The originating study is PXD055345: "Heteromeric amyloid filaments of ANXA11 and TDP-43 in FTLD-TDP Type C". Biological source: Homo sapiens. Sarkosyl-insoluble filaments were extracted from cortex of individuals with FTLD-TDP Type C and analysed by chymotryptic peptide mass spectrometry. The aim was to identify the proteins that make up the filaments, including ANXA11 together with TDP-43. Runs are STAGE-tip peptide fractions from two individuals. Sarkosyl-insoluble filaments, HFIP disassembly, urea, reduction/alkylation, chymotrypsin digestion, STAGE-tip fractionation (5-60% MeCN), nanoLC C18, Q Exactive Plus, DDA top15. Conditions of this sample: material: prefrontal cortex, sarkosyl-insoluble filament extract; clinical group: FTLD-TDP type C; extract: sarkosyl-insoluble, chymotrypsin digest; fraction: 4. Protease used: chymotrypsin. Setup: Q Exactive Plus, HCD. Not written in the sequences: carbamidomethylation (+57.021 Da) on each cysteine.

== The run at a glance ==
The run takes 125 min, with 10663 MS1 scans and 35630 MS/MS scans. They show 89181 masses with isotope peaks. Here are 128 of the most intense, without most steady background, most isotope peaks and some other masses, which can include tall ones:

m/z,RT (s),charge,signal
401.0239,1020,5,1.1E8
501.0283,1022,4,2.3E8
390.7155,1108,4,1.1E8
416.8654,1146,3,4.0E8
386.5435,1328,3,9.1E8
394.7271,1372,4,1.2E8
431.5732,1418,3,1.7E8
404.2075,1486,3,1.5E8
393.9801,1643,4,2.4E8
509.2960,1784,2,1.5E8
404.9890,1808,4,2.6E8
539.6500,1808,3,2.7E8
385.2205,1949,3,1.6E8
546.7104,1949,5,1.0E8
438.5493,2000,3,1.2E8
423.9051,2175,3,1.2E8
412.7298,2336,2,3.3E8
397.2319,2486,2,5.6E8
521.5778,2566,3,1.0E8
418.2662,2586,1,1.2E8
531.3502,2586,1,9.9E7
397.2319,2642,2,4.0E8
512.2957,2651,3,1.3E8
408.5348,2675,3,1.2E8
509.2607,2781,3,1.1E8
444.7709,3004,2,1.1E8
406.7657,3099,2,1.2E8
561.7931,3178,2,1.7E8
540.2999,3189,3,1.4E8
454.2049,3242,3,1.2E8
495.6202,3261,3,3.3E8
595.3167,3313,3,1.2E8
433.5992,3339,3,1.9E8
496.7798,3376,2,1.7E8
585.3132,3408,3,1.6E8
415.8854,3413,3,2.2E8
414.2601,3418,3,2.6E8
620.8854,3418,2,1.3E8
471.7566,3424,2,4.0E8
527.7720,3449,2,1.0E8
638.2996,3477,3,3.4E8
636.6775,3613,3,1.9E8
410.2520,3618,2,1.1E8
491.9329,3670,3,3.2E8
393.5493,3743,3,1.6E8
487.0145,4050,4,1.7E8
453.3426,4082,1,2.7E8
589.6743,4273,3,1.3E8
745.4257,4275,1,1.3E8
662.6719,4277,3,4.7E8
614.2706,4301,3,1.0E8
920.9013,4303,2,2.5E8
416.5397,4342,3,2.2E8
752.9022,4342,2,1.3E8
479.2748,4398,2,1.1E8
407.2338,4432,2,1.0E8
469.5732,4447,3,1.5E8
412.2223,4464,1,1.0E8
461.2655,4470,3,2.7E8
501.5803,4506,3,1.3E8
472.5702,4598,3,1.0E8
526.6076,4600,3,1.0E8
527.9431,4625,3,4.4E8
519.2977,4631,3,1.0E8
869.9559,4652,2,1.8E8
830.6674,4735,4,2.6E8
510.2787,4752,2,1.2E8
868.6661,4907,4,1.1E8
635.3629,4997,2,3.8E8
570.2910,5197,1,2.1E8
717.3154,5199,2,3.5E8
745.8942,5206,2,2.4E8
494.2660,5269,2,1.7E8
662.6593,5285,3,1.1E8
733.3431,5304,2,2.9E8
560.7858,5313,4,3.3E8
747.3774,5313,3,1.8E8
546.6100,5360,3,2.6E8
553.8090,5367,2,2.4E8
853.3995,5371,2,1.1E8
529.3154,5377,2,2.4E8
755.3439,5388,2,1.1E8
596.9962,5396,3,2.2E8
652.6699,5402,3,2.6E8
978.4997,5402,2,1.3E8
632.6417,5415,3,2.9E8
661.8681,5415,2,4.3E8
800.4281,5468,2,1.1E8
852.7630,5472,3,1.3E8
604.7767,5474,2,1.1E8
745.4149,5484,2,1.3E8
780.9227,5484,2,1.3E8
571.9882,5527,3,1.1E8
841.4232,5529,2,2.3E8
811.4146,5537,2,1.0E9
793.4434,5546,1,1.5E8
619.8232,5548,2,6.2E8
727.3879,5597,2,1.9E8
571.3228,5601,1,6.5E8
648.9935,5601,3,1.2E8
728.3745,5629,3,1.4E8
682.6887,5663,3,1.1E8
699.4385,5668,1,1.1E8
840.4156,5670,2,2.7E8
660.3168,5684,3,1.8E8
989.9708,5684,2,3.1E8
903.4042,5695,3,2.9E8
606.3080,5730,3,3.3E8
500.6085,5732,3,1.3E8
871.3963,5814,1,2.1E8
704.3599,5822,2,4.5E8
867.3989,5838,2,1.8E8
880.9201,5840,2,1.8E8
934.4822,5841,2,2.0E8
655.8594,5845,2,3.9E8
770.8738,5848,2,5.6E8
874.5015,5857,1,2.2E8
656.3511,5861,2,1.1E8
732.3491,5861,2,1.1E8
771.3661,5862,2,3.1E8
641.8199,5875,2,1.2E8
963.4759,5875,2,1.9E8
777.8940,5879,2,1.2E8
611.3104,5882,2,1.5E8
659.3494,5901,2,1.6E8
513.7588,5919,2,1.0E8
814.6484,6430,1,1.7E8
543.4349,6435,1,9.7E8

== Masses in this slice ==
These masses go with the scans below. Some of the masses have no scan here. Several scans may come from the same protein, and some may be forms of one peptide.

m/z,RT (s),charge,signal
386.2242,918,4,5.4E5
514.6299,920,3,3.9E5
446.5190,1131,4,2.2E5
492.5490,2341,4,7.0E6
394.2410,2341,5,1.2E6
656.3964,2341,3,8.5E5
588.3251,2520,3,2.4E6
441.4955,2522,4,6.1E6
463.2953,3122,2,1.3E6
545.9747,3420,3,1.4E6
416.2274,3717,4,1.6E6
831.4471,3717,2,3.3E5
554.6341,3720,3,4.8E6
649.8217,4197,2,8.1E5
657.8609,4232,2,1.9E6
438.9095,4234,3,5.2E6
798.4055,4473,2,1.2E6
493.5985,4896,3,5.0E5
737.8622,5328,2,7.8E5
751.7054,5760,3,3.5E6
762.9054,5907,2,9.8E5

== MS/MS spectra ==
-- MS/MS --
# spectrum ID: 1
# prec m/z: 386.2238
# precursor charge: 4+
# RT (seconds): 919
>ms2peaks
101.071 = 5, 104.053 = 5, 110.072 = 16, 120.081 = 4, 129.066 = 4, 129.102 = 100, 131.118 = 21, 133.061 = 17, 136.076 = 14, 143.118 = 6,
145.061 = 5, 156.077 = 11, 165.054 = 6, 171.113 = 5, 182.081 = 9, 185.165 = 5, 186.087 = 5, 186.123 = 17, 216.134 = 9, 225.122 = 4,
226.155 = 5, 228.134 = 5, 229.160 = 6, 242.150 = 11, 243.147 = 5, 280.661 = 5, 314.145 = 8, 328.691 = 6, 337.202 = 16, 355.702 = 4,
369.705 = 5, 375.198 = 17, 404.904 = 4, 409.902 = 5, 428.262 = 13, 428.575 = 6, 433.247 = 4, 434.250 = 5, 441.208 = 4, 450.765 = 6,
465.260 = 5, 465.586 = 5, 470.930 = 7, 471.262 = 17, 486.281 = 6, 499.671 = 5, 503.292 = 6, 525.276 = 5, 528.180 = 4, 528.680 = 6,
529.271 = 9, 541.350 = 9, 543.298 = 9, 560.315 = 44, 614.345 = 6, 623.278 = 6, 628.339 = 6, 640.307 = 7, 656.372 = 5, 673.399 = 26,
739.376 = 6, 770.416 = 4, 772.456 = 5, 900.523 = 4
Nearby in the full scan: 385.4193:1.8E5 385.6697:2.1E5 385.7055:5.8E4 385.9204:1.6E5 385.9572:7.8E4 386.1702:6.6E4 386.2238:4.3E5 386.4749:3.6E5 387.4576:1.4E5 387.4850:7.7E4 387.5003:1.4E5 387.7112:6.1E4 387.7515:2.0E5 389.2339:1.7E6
Ranked matches:
  LQSKNAGAVIGKGGKN 99%
Source protein: Heterogeneous nuclear ribonucleoprotein K (HNRNPK, P61978)
Ions assigned:
y1 133.061
y4 375.198
y5 503.292
y6 560.315
y6++ 280.661
y7 673.399
y7++ 337.202
y8 772.456
y10 900.523
y10++ 450.765
y11++ 486.281
y12++ 543.298
y14+++ 434.250
b2 242.150
b8 770.416
y2-H2O 243.147
y7-NH3 656.372
y7-NH3++ 328.691
b2-NH3 225.122
int. GAV 228.134
int. NAGA 314.145
Q immonium 101.071

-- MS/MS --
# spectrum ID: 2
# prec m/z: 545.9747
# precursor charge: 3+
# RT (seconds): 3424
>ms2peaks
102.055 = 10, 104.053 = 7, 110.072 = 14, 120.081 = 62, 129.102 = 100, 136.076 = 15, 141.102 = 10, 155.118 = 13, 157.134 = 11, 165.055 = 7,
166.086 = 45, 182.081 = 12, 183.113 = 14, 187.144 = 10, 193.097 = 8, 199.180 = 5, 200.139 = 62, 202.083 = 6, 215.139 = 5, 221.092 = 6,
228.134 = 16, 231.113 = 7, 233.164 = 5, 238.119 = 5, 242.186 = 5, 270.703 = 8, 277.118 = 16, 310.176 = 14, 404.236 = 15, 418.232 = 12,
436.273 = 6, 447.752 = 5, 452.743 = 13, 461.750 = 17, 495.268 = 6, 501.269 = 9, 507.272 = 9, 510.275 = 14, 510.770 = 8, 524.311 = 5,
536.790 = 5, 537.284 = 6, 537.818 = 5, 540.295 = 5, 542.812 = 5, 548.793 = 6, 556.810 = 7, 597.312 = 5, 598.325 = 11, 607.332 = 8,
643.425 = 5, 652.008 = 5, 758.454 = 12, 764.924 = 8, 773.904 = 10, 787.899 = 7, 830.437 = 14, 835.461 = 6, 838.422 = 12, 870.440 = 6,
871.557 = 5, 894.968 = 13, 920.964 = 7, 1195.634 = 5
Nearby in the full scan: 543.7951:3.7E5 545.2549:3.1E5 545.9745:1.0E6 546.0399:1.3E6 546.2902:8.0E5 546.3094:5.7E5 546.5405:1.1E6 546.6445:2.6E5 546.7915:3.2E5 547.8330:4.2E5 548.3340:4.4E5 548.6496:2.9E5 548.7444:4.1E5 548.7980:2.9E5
Ranked matches:
  RGKLLSNDEVTIKY 90%
Source protein: Protein TFG (TFG, Q92734)
Ions assigned:
y1 182.081
y2 310.176
y4 524.311
b9++ 507.272
b10++ 556.810
b11++ 607.332
b11-H2O 1195.634
b11-H2O++ 598.325
precursor-NH3+++ 540.295
E immonium 102.055
Y immonium 136.076

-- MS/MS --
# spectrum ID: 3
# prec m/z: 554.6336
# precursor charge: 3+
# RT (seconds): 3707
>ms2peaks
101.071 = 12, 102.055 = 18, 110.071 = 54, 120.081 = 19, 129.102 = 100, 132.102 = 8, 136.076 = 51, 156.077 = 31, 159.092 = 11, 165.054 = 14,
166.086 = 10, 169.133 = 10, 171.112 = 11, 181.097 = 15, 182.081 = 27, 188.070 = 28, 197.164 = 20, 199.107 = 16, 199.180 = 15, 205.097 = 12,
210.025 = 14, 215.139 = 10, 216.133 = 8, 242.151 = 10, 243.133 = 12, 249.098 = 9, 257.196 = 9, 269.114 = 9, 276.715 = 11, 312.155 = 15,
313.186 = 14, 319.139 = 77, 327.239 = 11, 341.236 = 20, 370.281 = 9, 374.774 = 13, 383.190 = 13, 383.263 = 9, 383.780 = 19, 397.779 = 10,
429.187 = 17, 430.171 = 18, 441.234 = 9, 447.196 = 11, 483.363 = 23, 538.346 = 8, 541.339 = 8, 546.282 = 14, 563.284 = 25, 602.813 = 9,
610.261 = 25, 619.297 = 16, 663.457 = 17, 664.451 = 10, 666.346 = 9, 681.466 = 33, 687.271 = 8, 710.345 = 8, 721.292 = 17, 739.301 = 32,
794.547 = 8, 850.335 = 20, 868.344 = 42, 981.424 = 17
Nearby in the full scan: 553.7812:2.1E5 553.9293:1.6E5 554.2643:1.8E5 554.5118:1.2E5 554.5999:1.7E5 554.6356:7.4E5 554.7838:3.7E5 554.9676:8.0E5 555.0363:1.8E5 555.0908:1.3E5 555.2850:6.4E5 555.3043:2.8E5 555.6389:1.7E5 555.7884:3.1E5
Ranked matches:
  KKIIPTLEEYQHY 99%
Source protein: a variant or close relative of Heterogeneous nuclear ribonucleoprotein K (HNRNPK, P61978)
Ions assigned:
y1 182.081
y2 319.139
y3 447.196
y4 610.261
y5 739.301
y6 868.344
y7 981.424
b2 257.196
b2++ 129.102
b3 370.281
b4 483.363
b6 681.466
b6++ 341.236
b7 794.547
b7++ 397.779
y3-H2O 429.187
y3-NH3 430.171
y5-H2O 721.292
y6-H2O 850.335
b6-H2O 663.457
int. PT-CO 171.112
int. PT-H2O 181.097
int. PT 199.107
int. TL 215.139
int. LE 243.133
int. PTLE 441.234
Q immonium 101.071
E immonium 102.055
H immonium 110.071
Y immonium 136.076

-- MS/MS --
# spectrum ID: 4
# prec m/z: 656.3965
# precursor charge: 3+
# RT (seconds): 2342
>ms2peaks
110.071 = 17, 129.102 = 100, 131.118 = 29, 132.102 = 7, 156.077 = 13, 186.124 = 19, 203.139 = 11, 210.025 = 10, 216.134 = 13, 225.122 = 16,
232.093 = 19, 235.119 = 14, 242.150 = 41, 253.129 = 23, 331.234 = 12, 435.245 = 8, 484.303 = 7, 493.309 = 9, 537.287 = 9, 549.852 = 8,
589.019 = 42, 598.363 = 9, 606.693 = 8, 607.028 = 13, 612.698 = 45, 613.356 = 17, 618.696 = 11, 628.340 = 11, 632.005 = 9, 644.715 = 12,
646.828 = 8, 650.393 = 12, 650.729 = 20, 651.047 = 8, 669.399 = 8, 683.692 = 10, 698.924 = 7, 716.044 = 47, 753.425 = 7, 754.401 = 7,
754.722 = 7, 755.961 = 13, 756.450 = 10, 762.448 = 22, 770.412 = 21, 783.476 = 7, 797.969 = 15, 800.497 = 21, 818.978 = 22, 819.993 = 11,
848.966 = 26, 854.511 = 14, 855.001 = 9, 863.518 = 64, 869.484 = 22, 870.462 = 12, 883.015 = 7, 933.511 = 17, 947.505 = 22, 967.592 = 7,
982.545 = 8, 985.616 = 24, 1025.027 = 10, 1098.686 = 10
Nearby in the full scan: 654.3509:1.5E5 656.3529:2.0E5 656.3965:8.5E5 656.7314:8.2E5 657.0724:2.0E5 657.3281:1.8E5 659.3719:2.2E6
Against scan 1, the neutral mass is about 425.30 Da heavier. The peaks in common include scan 1's b2 and b8. Moved by the same mass, divided by the ion's charge: scan 1's y4 to 800.497 (y8 here), y6 to 985.616 (y10 here), y6++ to 493.309 (y10++ here), y7 to 1098.686 (y11 here), y7++ to 549.852 (y11++ here).
Ranked matches:
  LQSKNAGAVIGKGGKNIKAL 99%
Source protein: Heterogeneous nuclear ribonucleoprotein K (HNRNPK, P61978)
Ions assigned:
y1 132.102
y2 203.139
y3 331.234
y8 800.497
y10 985.616
y10++ 493.309
y11 1098.686
y11++ 549.852
y15++ 698.924
y16++ 755.961
y17++ 819.993
y18++ 863.518
b2 242.150
b8 770.412
b9 869.484
b9++ 435.245
b17++ 818.978
b18++ 883.015
y8-NH3 783.476
y18-H2O++ 854.511
y18-NH3++ 855.001
b2-NH3 225.122
b16-H2O++ 753.425
precursor-H2O+++ 650.393
precursor-NH3+++ 650.729

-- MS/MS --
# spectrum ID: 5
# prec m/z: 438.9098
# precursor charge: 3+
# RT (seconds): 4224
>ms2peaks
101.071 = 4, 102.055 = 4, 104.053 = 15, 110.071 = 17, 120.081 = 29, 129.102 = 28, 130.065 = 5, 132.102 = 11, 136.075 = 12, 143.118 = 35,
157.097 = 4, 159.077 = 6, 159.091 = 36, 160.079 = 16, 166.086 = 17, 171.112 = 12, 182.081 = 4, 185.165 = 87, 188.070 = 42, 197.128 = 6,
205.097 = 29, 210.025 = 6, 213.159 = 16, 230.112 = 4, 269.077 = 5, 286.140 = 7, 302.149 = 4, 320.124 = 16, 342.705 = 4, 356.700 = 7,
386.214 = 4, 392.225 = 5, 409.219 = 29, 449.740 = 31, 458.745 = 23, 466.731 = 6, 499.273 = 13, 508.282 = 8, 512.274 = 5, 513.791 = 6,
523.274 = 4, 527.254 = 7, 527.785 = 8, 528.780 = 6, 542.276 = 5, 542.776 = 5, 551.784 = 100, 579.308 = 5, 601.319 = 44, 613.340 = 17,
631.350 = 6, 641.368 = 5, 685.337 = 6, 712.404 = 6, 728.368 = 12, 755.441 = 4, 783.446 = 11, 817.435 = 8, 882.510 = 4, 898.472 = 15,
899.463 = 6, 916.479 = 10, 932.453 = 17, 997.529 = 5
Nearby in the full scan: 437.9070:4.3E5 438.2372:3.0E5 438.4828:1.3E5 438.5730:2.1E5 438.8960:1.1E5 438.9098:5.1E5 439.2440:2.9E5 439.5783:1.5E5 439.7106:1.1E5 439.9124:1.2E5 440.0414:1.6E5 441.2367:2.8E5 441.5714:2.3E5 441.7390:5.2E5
Ranked matches:
  LVGLDARKAADW 99%
Source protein: Sarcosine dehydrogenase, mitochondrial (SARDH, Q9UL12)
Ions assigned:
y1 205.097
y2 320.124
y7 817.435
y7++ 409.219
y8 932.453
y8++ 466.731
y9++ 523.274
y10++ 551.784
y11++ 601.319
b2 213.159
y10-H2O++ 542.776
a2 185.165
int. VG-CO 129.102
int. GL-CO 143.118
int. VG 157.097
int. GL 171.112
int. GLD 286.140
W immonium 159.091

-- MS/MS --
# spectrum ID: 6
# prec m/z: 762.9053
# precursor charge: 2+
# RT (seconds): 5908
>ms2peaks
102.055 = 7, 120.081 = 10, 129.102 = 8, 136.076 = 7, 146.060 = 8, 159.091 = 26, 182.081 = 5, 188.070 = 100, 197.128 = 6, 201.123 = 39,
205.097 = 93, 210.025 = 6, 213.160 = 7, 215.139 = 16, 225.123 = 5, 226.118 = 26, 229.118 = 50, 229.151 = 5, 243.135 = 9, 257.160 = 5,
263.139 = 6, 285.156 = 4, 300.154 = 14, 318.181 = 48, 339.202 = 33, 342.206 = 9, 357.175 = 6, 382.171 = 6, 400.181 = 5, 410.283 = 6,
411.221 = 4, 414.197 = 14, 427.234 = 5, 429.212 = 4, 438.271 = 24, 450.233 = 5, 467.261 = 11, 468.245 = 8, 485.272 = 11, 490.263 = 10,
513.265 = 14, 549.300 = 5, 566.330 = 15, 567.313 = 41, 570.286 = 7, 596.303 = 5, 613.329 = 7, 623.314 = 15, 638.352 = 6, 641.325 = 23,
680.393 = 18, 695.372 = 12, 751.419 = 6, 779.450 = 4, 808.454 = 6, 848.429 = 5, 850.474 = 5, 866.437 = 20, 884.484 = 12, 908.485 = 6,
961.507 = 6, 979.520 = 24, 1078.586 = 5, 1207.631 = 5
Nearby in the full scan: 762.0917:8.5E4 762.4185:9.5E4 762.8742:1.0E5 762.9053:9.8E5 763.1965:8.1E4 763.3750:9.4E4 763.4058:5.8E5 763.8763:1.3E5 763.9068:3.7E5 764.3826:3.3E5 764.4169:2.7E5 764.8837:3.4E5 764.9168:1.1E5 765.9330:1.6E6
Ranked matches:
  DLAGGVGAPQLVELW 99%
Source protein: Alanine--tRNA ligase, mitochondrial (AARS2, Q5JTZ9)
Ions assigned:
y1 205.097
y2 318.181
y7 884.484
b2 229.118
b3 300.154
b4 357.175
b5 414.197
b6 513.265
b7 570.286
b8 641.325
b10 866.437
b11 979.520
b12 1078.586
b13 1207.631
y3-H2O 429.212
b8-H2O 623.314
b10-H2O 848.429
b11-H2O 961.507
a2 201.123
a6 485.272
a8 613.329
int. LV 213.160
int. EL-CO 215.139
int. EL-H2O 225.123
int. PQ 226.118
int. EL 243.135
int. AGGV 285.156
int. PQL 339.202
int. PQLV 438.271
int. PQLVE 567.313
int. PQLVEL 680.393
E immonium 102.055
W immonium 159.091

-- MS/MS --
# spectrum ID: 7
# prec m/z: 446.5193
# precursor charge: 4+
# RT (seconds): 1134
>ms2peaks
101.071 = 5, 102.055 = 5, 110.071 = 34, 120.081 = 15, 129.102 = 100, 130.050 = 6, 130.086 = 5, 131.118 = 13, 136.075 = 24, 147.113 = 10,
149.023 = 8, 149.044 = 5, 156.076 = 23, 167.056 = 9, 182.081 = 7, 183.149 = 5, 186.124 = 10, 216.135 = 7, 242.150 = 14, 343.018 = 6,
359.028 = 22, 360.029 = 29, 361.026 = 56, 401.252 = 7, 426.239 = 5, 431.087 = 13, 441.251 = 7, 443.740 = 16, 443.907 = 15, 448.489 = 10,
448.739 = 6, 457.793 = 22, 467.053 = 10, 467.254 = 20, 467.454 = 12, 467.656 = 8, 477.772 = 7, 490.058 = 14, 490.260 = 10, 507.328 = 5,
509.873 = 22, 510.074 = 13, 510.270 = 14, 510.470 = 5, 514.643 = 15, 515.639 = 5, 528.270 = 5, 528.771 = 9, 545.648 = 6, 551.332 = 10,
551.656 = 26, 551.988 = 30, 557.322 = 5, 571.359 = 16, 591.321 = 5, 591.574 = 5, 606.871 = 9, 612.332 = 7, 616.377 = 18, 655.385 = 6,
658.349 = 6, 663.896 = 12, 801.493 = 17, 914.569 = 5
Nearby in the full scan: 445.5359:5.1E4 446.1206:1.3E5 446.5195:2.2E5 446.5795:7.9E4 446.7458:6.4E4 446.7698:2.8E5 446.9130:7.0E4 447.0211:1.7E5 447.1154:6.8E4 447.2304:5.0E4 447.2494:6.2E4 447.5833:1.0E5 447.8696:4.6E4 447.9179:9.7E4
Against scan 4, this peptide measures about 184.12 Da lighter. The peaks in common include scan 4's b2. Shifted by that mass, divided by the ion's charge: scan 4's y3 to 147.113 (y1 here), y8 to 616.377 (y6 here), y10 to 801.493 (y8 here), y10++ to 401.252 (y8++ here), y11 to 914.569 (y9 here).
Ranked matches:
  LQSKNAGAVIGKGGKNIK 99%
Source protein: Heterogeneous nuclear ribonucleoprotein K (HNRNPK, P61978)
Ions assigned:
y1 147.113
y6 616.377
y8 801.493
y8++ 401.252
y9 914.569
y9++ 457.793
y10++ 507.328
y12++ 571.359
y13++ 606.871
y14++ 663.896
y16+++ 514.643
y17+++ 557.322
b2 242.150
y1-H2O 129.102
y1-NH3 130.086
y14-NH3++ 655.385
b9-H2O++ 426.239
Q immonium 101.071

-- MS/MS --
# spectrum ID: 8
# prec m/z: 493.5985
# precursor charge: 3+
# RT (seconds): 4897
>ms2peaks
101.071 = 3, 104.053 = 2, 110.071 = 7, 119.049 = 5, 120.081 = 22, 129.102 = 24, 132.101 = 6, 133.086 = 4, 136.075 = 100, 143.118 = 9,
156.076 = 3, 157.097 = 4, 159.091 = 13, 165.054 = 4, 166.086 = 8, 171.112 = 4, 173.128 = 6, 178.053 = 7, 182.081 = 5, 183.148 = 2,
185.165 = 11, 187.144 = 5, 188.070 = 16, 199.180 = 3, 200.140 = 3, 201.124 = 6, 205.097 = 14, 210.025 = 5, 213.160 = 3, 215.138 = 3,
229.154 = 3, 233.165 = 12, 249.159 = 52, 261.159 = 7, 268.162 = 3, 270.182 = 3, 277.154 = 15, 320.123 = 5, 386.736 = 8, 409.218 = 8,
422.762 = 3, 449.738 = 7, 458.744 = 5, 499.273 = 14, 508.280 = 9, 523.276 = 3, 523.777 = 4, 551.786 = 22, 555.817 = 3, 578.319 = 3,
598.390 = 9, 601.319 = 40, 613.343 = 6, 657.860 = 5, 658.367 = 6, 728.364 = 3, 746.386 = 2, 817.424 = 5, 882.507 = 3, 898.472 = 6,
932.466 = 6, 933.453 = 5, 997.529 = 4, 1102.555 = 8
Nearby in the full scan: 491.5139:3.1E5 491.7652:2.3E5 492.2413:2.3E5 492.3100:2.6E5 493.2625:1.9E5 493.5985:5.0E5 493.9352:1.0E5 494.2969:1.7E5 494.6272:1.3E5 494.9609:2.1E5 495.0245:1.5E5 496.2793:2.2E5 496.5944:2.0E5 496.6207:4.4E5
Ranked matches:
  YLVGLDARKAADW with an M+1 precursor 99%
Source protein: Sarcosine dehydrogenase, mitochondrial (SARDH, Q9UL12)
Ions assigned:
y1 205.097
y2 320.123
y6 746.386
y7 817.424
y7++ 409.218
y8 932.466
y9++ 523.276
y10 1102.555
y10++ 551.786
y11++ 601.319
y12++ 657.860
b2 277.154
a2 249.159
int. VG-CO 129.102
int. GL-CO 143.118
int. VG 157.097
int. GL 171.112
int. LV-CO 185.165
int. KA 200.140
int. LV 213.160
int. LVG 270.182
Y immonium 136.075
W immonium 159.091
y9++ isotope 523.777
y12++ isotope 658.367

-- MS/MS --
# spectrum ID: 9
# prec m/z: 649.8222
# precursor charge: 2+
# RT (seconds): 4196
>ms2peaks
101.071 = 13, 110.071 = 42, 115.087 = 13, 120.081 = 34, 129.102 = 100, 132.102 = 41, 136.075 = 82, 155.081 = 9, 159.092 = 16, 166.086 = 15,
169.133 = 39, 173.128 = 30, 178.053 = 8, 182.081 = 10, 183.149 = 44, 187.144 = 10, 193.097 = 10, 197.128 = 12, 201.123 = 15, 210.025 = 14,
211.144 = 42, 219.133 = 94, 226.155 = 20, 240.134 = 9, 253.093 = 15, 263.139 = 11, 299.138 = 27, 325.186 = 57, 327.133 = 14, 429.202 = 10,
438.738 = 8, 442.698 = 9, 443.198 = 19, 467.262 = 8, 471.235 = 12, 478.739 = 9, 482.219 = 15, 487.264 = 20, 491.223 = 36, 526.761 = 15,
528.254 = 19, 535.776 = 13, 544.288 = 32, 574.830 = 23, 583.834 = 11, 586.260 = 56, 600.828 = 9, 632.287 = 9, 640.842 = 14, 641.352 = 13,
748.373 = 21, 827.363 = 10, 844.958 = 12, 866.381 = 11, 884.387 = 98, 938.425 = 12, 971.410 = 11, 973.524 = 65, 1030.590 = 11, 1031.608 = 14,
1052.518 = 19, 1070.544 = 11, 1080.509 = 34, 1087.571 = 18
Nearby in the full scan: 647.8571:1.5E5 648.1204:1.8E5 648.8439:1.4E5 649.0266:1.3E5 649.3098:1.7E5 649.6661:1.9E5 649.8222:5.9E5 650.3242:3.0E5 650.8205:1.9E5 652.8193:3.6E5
Ranked matches:
  GYIHDPSGGPVSL 99%
Source protein: Sarcosine dehydrogenase, mitochondrial (SARDH, Q9UL12)
Ions assigned:
y1 132.102
y2 219.133
b4 471.235
b5 586.260
b8 827.363
b9 884.387
b9++ 442.698
b10++ 491.223
b11 1080.509
y2-H2O 201.123
b9-H2O 866.381
b10-H2O++ 482.219
a2 193.097
a11 1052.518
H immonium 110.071
Y immonium 136.075

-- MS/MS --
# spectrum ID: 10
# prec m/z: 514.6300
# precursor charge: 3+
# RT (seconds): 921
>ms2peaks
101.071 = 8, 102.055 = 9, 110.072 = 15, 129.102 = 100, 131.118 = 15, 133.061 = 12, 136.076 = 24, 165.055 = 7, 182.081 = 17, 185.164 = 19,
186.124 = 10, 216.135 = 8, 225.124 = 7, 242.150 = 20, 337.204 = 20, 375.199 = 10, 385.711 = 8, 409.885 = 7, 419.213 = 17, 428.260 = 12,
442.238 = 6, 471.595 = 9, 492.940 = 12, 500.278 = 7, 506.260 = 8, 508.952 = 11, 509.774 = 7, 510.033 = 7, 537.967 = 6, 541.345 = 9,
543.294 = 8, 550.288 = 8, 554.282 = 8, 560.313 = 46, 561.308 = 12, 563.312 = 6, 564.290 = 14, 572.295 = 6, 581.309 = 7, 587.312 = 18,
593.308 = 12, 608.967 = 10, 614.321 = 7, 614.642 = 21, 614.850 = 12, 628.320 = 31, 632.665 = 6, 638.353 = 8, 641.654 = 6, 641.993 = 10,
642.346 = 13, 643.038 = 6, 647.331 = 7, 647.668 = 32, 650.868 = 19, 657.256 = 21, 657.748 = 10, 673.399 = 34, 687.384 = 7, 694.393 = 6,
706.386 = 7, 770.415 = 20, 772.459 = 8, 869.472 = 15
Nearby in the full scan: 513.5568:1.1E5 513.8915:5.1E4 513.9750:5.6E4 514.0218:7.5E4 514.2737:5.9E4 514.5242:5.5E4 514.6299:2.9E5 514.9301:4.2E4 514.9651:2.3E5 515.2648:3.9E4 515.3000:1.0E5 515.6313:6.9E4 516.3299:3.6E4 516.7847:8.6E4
The same neutral mass as scan 1, at another charge and at about the same time. Recurring here: scan 1's b2, b8, y1, y4, y6, y7, y7++ and y8.
Ranked matches:
  LQSKNAGAVIGKGGKN 90%
Source protein: Heterogeneous nuclear ribonucleoprotein K (HNRNPK, P61978)
Ions assigned:
y1 133.061
y4 375.199
y6 560.313
y7 673.399
y7++ 337.204
y8 772.459
y14++ 650.868
b2 242.150
b6 642.346
b8 770.415
b8++ 385.711
b9 869.472
y6-NH3 543.294
y15-NH3++ 706.386
b2-NH3 225.124
precursor-NH3+++ 508.952
Q immonium 101.071

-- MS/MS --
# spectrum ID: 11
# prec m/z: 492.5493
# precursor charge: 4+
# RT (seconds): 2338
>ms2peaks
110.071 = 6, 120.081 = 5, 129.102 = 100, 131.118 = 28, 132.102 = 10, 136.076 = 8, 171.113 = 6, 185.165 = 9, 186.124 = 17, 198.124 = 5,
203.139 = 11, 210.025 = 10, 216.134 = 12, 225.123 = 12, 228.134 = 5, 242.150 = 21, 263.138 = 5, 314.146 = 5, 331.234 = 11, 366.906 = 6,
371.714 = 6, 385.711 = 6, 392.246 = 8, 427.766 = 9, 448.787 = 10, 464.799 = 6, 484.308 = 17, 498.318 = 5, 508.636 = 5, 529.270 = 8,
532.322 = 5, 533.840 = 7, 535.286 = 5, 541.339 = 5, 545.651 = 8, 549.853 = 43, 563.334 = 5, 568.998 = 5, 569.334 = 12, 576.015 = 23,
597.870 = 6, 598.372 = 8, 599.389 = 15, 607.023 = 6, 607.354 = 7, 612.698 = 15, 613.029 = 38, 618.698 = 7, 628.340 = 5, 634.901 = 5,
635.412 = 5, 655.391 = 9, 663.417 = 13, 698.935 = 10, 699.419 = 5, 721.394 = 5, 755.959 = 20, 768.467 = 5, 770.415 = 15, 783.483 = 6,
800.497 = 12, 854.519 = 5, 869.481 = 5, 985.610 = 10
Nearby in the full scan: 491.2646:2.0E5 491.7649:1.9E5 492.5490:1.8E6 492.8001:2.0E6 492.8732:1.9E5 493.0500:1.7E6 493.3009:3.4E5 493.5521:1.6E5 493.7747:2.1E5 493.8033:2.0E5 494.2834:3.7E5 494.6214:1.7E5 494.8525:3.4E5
The same neutral mass as scan 4, at another charge and at about the same time. The peaks in common include that scan's y1, y2, y3, y8, y10, y11++, y15++ and y16++.
Ranked matches:
  LQSKNAGAVIGKGGKNIKAL 99%
Source protein: Heterogeneous nuclear ribonucleoprotein K (HNRNPK, P61978)
Ions assigned:
y1 132.102
y2 203.139
y3 331.234
y8 800.497
y9++ 464.799
y10 985.610
y11++ 549.853
y11+++ 366.906
y12++ 599.389
y13++ 634.901
y14++ 663.417
y15++ 698.935
y16++ 755.959
y18+++ 576.015
y19+++ 618.698
b2 242.150
b8 770.415
b8++ 385.711
b9 869.481
b19+++ 612.698
y5-NH3 541.339
y18-H2O++ 854.519
b2-NH3 225.123
int. AV 171.113
int. GK 186.124
int. SK-H2O 198.124
int. SK 216.134
int. NI 228.134
int. NAGA 314.146

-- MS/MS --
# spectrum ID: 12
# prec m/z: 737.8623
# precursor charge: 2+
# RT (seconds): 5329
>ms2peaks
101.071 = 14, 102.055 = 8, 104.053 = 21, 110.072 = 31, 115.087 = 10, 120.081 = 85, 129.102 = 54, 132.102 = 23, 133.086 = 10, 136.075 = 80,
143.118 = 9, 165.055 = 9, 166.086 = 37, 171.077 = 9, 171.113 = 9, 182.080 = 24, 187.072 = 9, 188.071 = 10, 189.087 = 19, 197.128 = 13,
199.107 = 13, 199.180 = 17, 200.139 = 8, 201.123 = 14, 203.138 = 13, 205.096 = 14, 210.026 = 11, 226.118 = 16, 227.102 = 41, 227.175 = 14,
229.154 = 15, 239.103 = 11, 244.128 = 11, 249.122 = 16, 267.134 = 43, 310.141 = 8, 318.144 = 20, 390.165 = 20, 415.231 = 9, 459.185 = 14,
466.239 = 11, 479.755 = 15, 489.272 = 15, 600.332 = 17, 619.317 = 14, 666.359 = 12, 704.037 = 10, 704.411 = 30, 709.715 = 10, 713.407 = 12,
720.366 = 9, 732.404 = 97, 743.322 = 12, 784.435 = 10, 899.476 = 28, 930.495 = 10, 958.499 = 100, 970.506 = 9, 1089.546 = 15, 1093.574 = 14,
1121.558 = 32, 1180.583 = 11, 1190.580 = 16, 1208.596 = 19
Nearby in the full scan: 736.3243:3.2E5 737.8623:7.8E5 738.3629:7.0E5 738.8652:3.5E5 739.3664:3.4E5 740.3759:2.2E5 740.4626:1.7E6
Ranked matches:
  YLRDALPEYSTF 98%
Source protein: Large ribosomal subunit protein bL19m (MRPL19, P49406)
Ions assigned:
y1 166.086
y2 267.134
y6 743.322
b5 619.317
b6 732.404
b7++ 415.231
b8 958.499
b8++ 479.755
b9 1121.558
b10 1208.596
y2-H2O 249.122
b10-H2O 1190.580
a6 704.411
a9 1093.574
int. ST-H2O 171.077
int. DA 187.072
int. ST 189.087
int. PE-CO 199.107
int. PE 227.102
int. PEY 390.165
E immonium 102.055
F immonium 120.081
Y immonium 136.075

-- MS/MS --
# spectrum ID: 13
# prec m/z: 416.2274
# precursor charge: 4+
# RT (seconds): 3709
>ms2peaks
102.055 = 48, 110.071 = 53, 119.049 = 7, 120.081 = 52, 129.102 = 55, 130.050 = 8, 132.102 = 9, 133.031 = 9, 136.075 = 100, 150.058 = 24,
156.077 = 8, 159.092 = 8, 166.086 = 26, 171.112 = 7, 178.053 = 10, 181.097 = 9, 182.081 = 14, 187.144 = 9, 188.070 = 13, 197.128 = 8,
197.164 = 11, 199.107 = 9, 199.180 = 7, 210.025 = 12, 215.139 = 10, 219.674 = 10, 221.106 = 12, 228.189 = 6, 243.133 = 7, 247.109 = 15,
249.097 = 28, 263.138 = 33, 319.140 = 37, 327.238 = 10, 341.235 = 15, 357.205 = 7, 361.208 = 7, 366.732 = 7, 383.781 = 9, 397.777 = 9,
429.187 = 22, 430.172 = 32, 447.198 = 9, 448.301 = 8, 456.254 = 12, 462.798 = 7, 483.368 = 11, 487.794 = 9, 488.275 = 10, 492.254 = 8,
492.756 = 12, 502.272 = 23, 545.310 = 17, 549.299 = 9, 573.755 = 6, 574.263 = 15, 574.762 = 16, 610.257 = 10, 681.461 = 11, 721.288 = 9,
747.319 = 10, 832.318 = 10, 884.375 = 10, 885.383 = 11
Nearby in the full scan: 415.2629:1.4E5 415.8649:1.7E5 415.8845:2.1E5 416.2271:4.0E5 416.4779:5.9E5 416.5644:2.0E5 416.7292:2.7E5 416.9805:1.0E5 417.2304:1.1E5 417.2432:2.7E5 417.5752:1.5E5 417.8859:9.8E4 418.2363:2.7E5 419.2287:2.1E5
The same neutral mass as scan 3, in a different charge state and at about the same time. The peaks in common include scan 3's b4, b6, b6++, b7++, y1, y2, y3 and y4.
Ranked matches:
  KKIIPTLEEYQHY 99%
Source protein: a variant or close relative of Heterogeneous nuclear ribonucleoprotein K (HNRNPK, P61978)
Ions assigned:
y1 182.081
y2 319.140
y3 447.198
y4 610.257
b2++ 129.102
b4 483.368
b6 681.461
b6++ 341.235
b7++ 397.777
y3-H2O 429.187
y3-NH3 430.172
y5-H2O 721.288
E immonium 102.055
H immonium 110.071
Y immonium 136.075

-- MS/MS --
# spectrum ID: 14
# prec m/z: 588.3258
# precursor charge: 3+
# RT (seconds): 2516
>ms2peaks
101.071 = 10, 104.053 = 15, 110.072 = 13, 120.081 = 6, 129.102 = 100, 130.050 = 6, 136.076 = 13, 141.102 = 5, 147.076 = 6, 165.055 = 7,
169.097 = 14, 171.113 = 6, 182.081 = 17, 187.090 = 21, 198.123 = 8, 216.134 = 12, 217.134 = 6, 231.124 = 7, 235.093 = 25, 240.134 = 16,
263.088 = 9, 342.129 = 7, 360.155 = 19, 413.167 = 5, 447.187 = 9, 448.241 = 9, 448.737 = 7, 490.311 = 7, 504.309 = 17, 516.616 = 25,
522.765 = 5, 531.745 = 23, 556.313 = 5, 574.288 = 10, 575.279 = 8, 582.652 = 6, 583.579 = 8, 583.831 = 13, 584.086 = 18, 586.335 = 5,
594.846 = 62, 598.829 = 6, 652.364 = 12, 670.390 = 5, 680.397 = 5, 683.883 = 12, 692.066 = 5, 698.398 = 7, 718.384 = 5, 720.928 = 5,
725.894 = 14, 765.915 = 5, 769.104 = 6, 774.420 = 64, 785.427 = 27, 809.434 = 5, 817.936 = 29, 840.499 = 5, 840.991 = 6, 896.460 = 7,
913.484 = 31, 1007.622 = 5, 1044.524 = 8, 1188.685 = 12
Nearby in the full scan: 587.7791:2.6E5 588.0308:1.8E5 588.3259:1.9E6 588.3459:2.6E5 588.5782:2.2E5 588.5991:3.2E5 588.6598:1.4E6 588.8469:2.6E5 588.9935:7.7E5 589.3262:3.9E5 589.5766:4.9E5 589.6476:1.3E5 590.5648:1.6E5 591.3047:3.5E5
Ranked matches:
  KSPFDPNNKRVKGIY 90%
Source protein: Sarcosine dehydrogenase, mitochondrial (SARDH, Q9UL12)
Ions assigned:
y1 182.081
y10 1188.685
y10++ 594.846
y11++ 652.364
y12++ 725.894
y13++ 774.420
y13+++ 516.616
y14++ 817.936
b2 216.134
b5 575.279
y10-NH3++ 586.335
b2-H2O 198.123
precursor-NH3+++ 582.652
int. PFD 360.155
int. SPFD 447.187
F immonium 120.081
Y immonium 136.076

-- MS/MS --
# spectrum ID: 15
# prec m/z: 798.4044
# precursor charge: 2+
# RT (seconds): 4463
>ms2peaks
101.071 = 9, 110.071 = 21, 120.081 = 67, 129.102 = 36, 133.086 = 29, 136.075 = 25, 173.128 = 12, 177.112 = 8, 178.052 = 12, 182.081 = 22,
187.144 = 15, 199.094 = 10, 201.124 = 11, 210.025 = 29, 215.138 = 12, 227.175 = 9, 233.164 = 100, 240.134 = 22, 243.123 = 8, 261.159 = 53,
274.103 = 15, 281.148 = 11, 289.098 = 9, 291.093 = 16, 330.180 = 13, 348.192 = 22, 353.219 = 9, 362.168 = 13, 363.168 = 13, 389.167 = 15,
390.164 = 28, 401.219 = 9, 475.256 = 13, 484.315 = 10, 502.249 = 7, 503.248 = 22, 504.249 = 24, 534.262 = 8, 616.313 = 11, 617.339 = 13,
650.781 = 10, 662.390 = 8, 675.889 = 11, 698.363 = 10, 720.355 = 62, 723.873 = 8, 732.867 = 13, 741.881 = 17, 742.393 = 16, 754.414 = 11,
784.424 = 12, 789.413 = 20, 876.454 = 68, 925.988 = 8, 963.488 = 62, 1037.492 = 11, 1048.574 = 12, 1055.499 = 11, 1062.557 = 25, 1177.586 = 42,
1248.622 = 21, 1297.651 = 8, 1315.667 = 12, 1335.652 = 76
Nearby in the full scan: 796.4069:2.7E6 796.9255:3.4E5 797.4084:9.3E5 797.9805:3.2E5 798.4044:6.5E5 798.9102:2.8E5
Ranked matches:
  LFSADVSRPPGSTVY 99%
Source protein: Sarcosine dehydrogenase, mitochondrial (SARDH, Q9UL12)
Ions assigned:
y1 182.081
y2 281.148
y9 963.488
y10 1062.557
y11 1177.586
y12 1248.622
y13 1335.652
b2 261.159
b3 348.192
b7 720.355
b8 876.454
b13 1315.667
b3-H2O 330.180
b4-H2O 401.219
b13-H2O 1297.651
a2 233.164
int. TV-CO 173.128
int. TV 201.124
int. SAD 274.103
F immonium 120.081
Y immonium 136.075

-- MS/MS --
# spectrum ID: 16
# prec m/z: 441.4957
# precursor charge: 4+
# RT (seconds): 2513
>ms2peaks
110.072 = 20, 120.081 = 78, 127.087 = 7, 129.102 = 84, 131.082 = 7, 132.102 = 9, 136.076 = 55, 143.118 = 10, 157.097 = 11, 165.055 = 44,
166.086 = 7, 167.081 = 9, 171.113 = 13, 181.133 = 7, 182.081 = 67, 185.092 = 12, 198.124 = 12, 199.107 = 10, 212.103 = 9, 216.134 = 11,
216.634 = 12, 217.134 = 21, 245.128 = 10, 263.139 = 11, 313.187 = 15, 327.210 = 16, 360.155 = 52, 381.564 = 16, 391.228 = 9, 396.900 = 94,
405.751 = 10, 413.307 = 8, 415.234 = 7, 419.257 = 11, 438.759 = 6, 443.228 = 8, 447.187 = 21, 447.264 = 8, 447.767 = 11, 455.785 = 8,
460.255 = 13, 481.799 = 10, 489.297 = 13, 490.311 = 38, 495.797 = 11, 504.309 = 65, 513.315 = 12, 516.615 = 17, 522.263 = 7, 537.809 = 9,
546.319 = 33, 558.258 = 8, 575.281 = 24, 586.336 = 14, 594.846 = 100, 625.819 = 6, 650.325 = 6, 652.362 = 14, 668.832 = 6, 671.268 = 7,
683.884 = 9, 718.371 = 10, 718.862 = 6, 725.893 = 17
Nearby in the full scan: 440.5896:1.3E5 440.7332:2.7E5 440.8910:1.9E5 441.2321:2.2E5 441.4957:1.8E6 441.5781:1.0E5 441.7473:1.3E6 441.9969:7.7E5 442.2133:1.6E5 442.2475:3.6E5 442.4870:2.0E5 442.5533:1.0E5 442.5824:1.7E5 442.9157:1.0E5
The same neutral mass as scan 14, at another charge and at about the same time. Shared peaks include scan 14's b2, b5, y1, y10++, y11++, y12++ and y13+++.
Ranked matches:
  KSPFDPNNKRVKGIY 99%
Source protein: Sarcosine dehydrogenase, mitochondrial (SARDH, Q9UL12)
Ions assigned:
y1 182.081
y8++ 489.297
y9++ 546.319
y10++ 594.846
y10+++ 396.900
y11++ 652.362
y12++ 725.893
y13+++ 516.615
b2 216.134
b3 313.187
b3++ 157.097
b4 460.255
b5 575.281
y9-NH3++ 537.809
y10-NH3++ 586.336
b2-H2O 198.124
b2-NH3 199.107
b4-NH3 443.228
b5-NH3 558.258
int. GI-CO 143.118
int. SP-H2O 167.081
int. GI 171.113
int. SP 185.092
int. PN 212.103
int. PF-CO 217.134
int. PF 245.128
int. PFD 360.155
int. SPFD 447.187
F immonium 120.081
Y immonium 136.076

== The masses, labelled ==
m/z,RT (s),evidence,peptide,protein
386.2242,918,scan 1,LQSKNAGAVIGKGGKN,HNRNPK
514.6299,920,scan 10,LQSKNAGAVIGKGGKN,HNRNPK
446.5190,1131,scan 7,LQSKNAGAVIGKGGKNIK,HNRNPK
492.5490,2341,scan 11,LQSKNAGAVIGKGGKNIKAL,HNRNPK
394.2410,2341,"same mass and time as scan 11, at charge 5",LQSKNAGAVIGKGGKNIKAL,HNRNPK
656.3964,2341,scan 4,LQSKNAGAVIGKGGKNIKAL,HNRNPK
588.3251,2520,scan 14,KSPFDPNNKRVKGIY,SARDH
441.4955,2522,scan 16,KSPFDPNNKRVKGIY,SARDH
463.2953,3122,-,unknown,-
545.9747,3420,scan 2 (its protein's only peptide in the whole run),RGKLLSNDEVTIKY,TFG (rests on one peptide)
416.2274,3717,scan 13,KKIIPTLEEYQHY,a variant or close relative of HNRNPK
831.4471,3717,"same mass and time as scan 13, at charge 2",KKIIPTLEEYQHY,a variant or close relative of HNRNPK
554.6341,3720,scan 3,KKIIPTLEEYQHY,a variant or close relative of HNRNPK
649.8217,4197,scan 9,GYIHDPSGGPVSL,SARDH
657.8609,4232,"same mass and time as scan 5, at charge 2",LVGLDARKAADW,SARDH
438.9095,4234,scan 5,LVGLDARKAADW,SARDH
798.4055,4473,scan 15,LFSADVSRPPGSTVY,SARDH
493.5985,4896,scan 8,YLVGLDARKAADW with an M+1 precursor,SARDH
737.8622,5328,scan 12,YLRDALPEYSTF,MRPL19
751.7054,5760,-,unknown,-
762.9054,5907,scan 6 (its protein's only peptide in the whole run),DLAGGVGAPQLVELW,AARS2 (rests on one peptide)

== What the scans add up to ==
- Scans 1, 3, 4, 7, 10, 11 and 13: 4 peptides of Heterogeneous nuclear ribonucleoprotein K (HNRNPK, P61978) or of its close relatives.
- Scans 5, 8, 9, 14, 15 and 16: 5 peptides of Sarcosine dehydrogenase, mitochondrial (SARDH, Q9UL12). These scans cover residues 580-607, 868-880 and 904-918 of its 918 residues.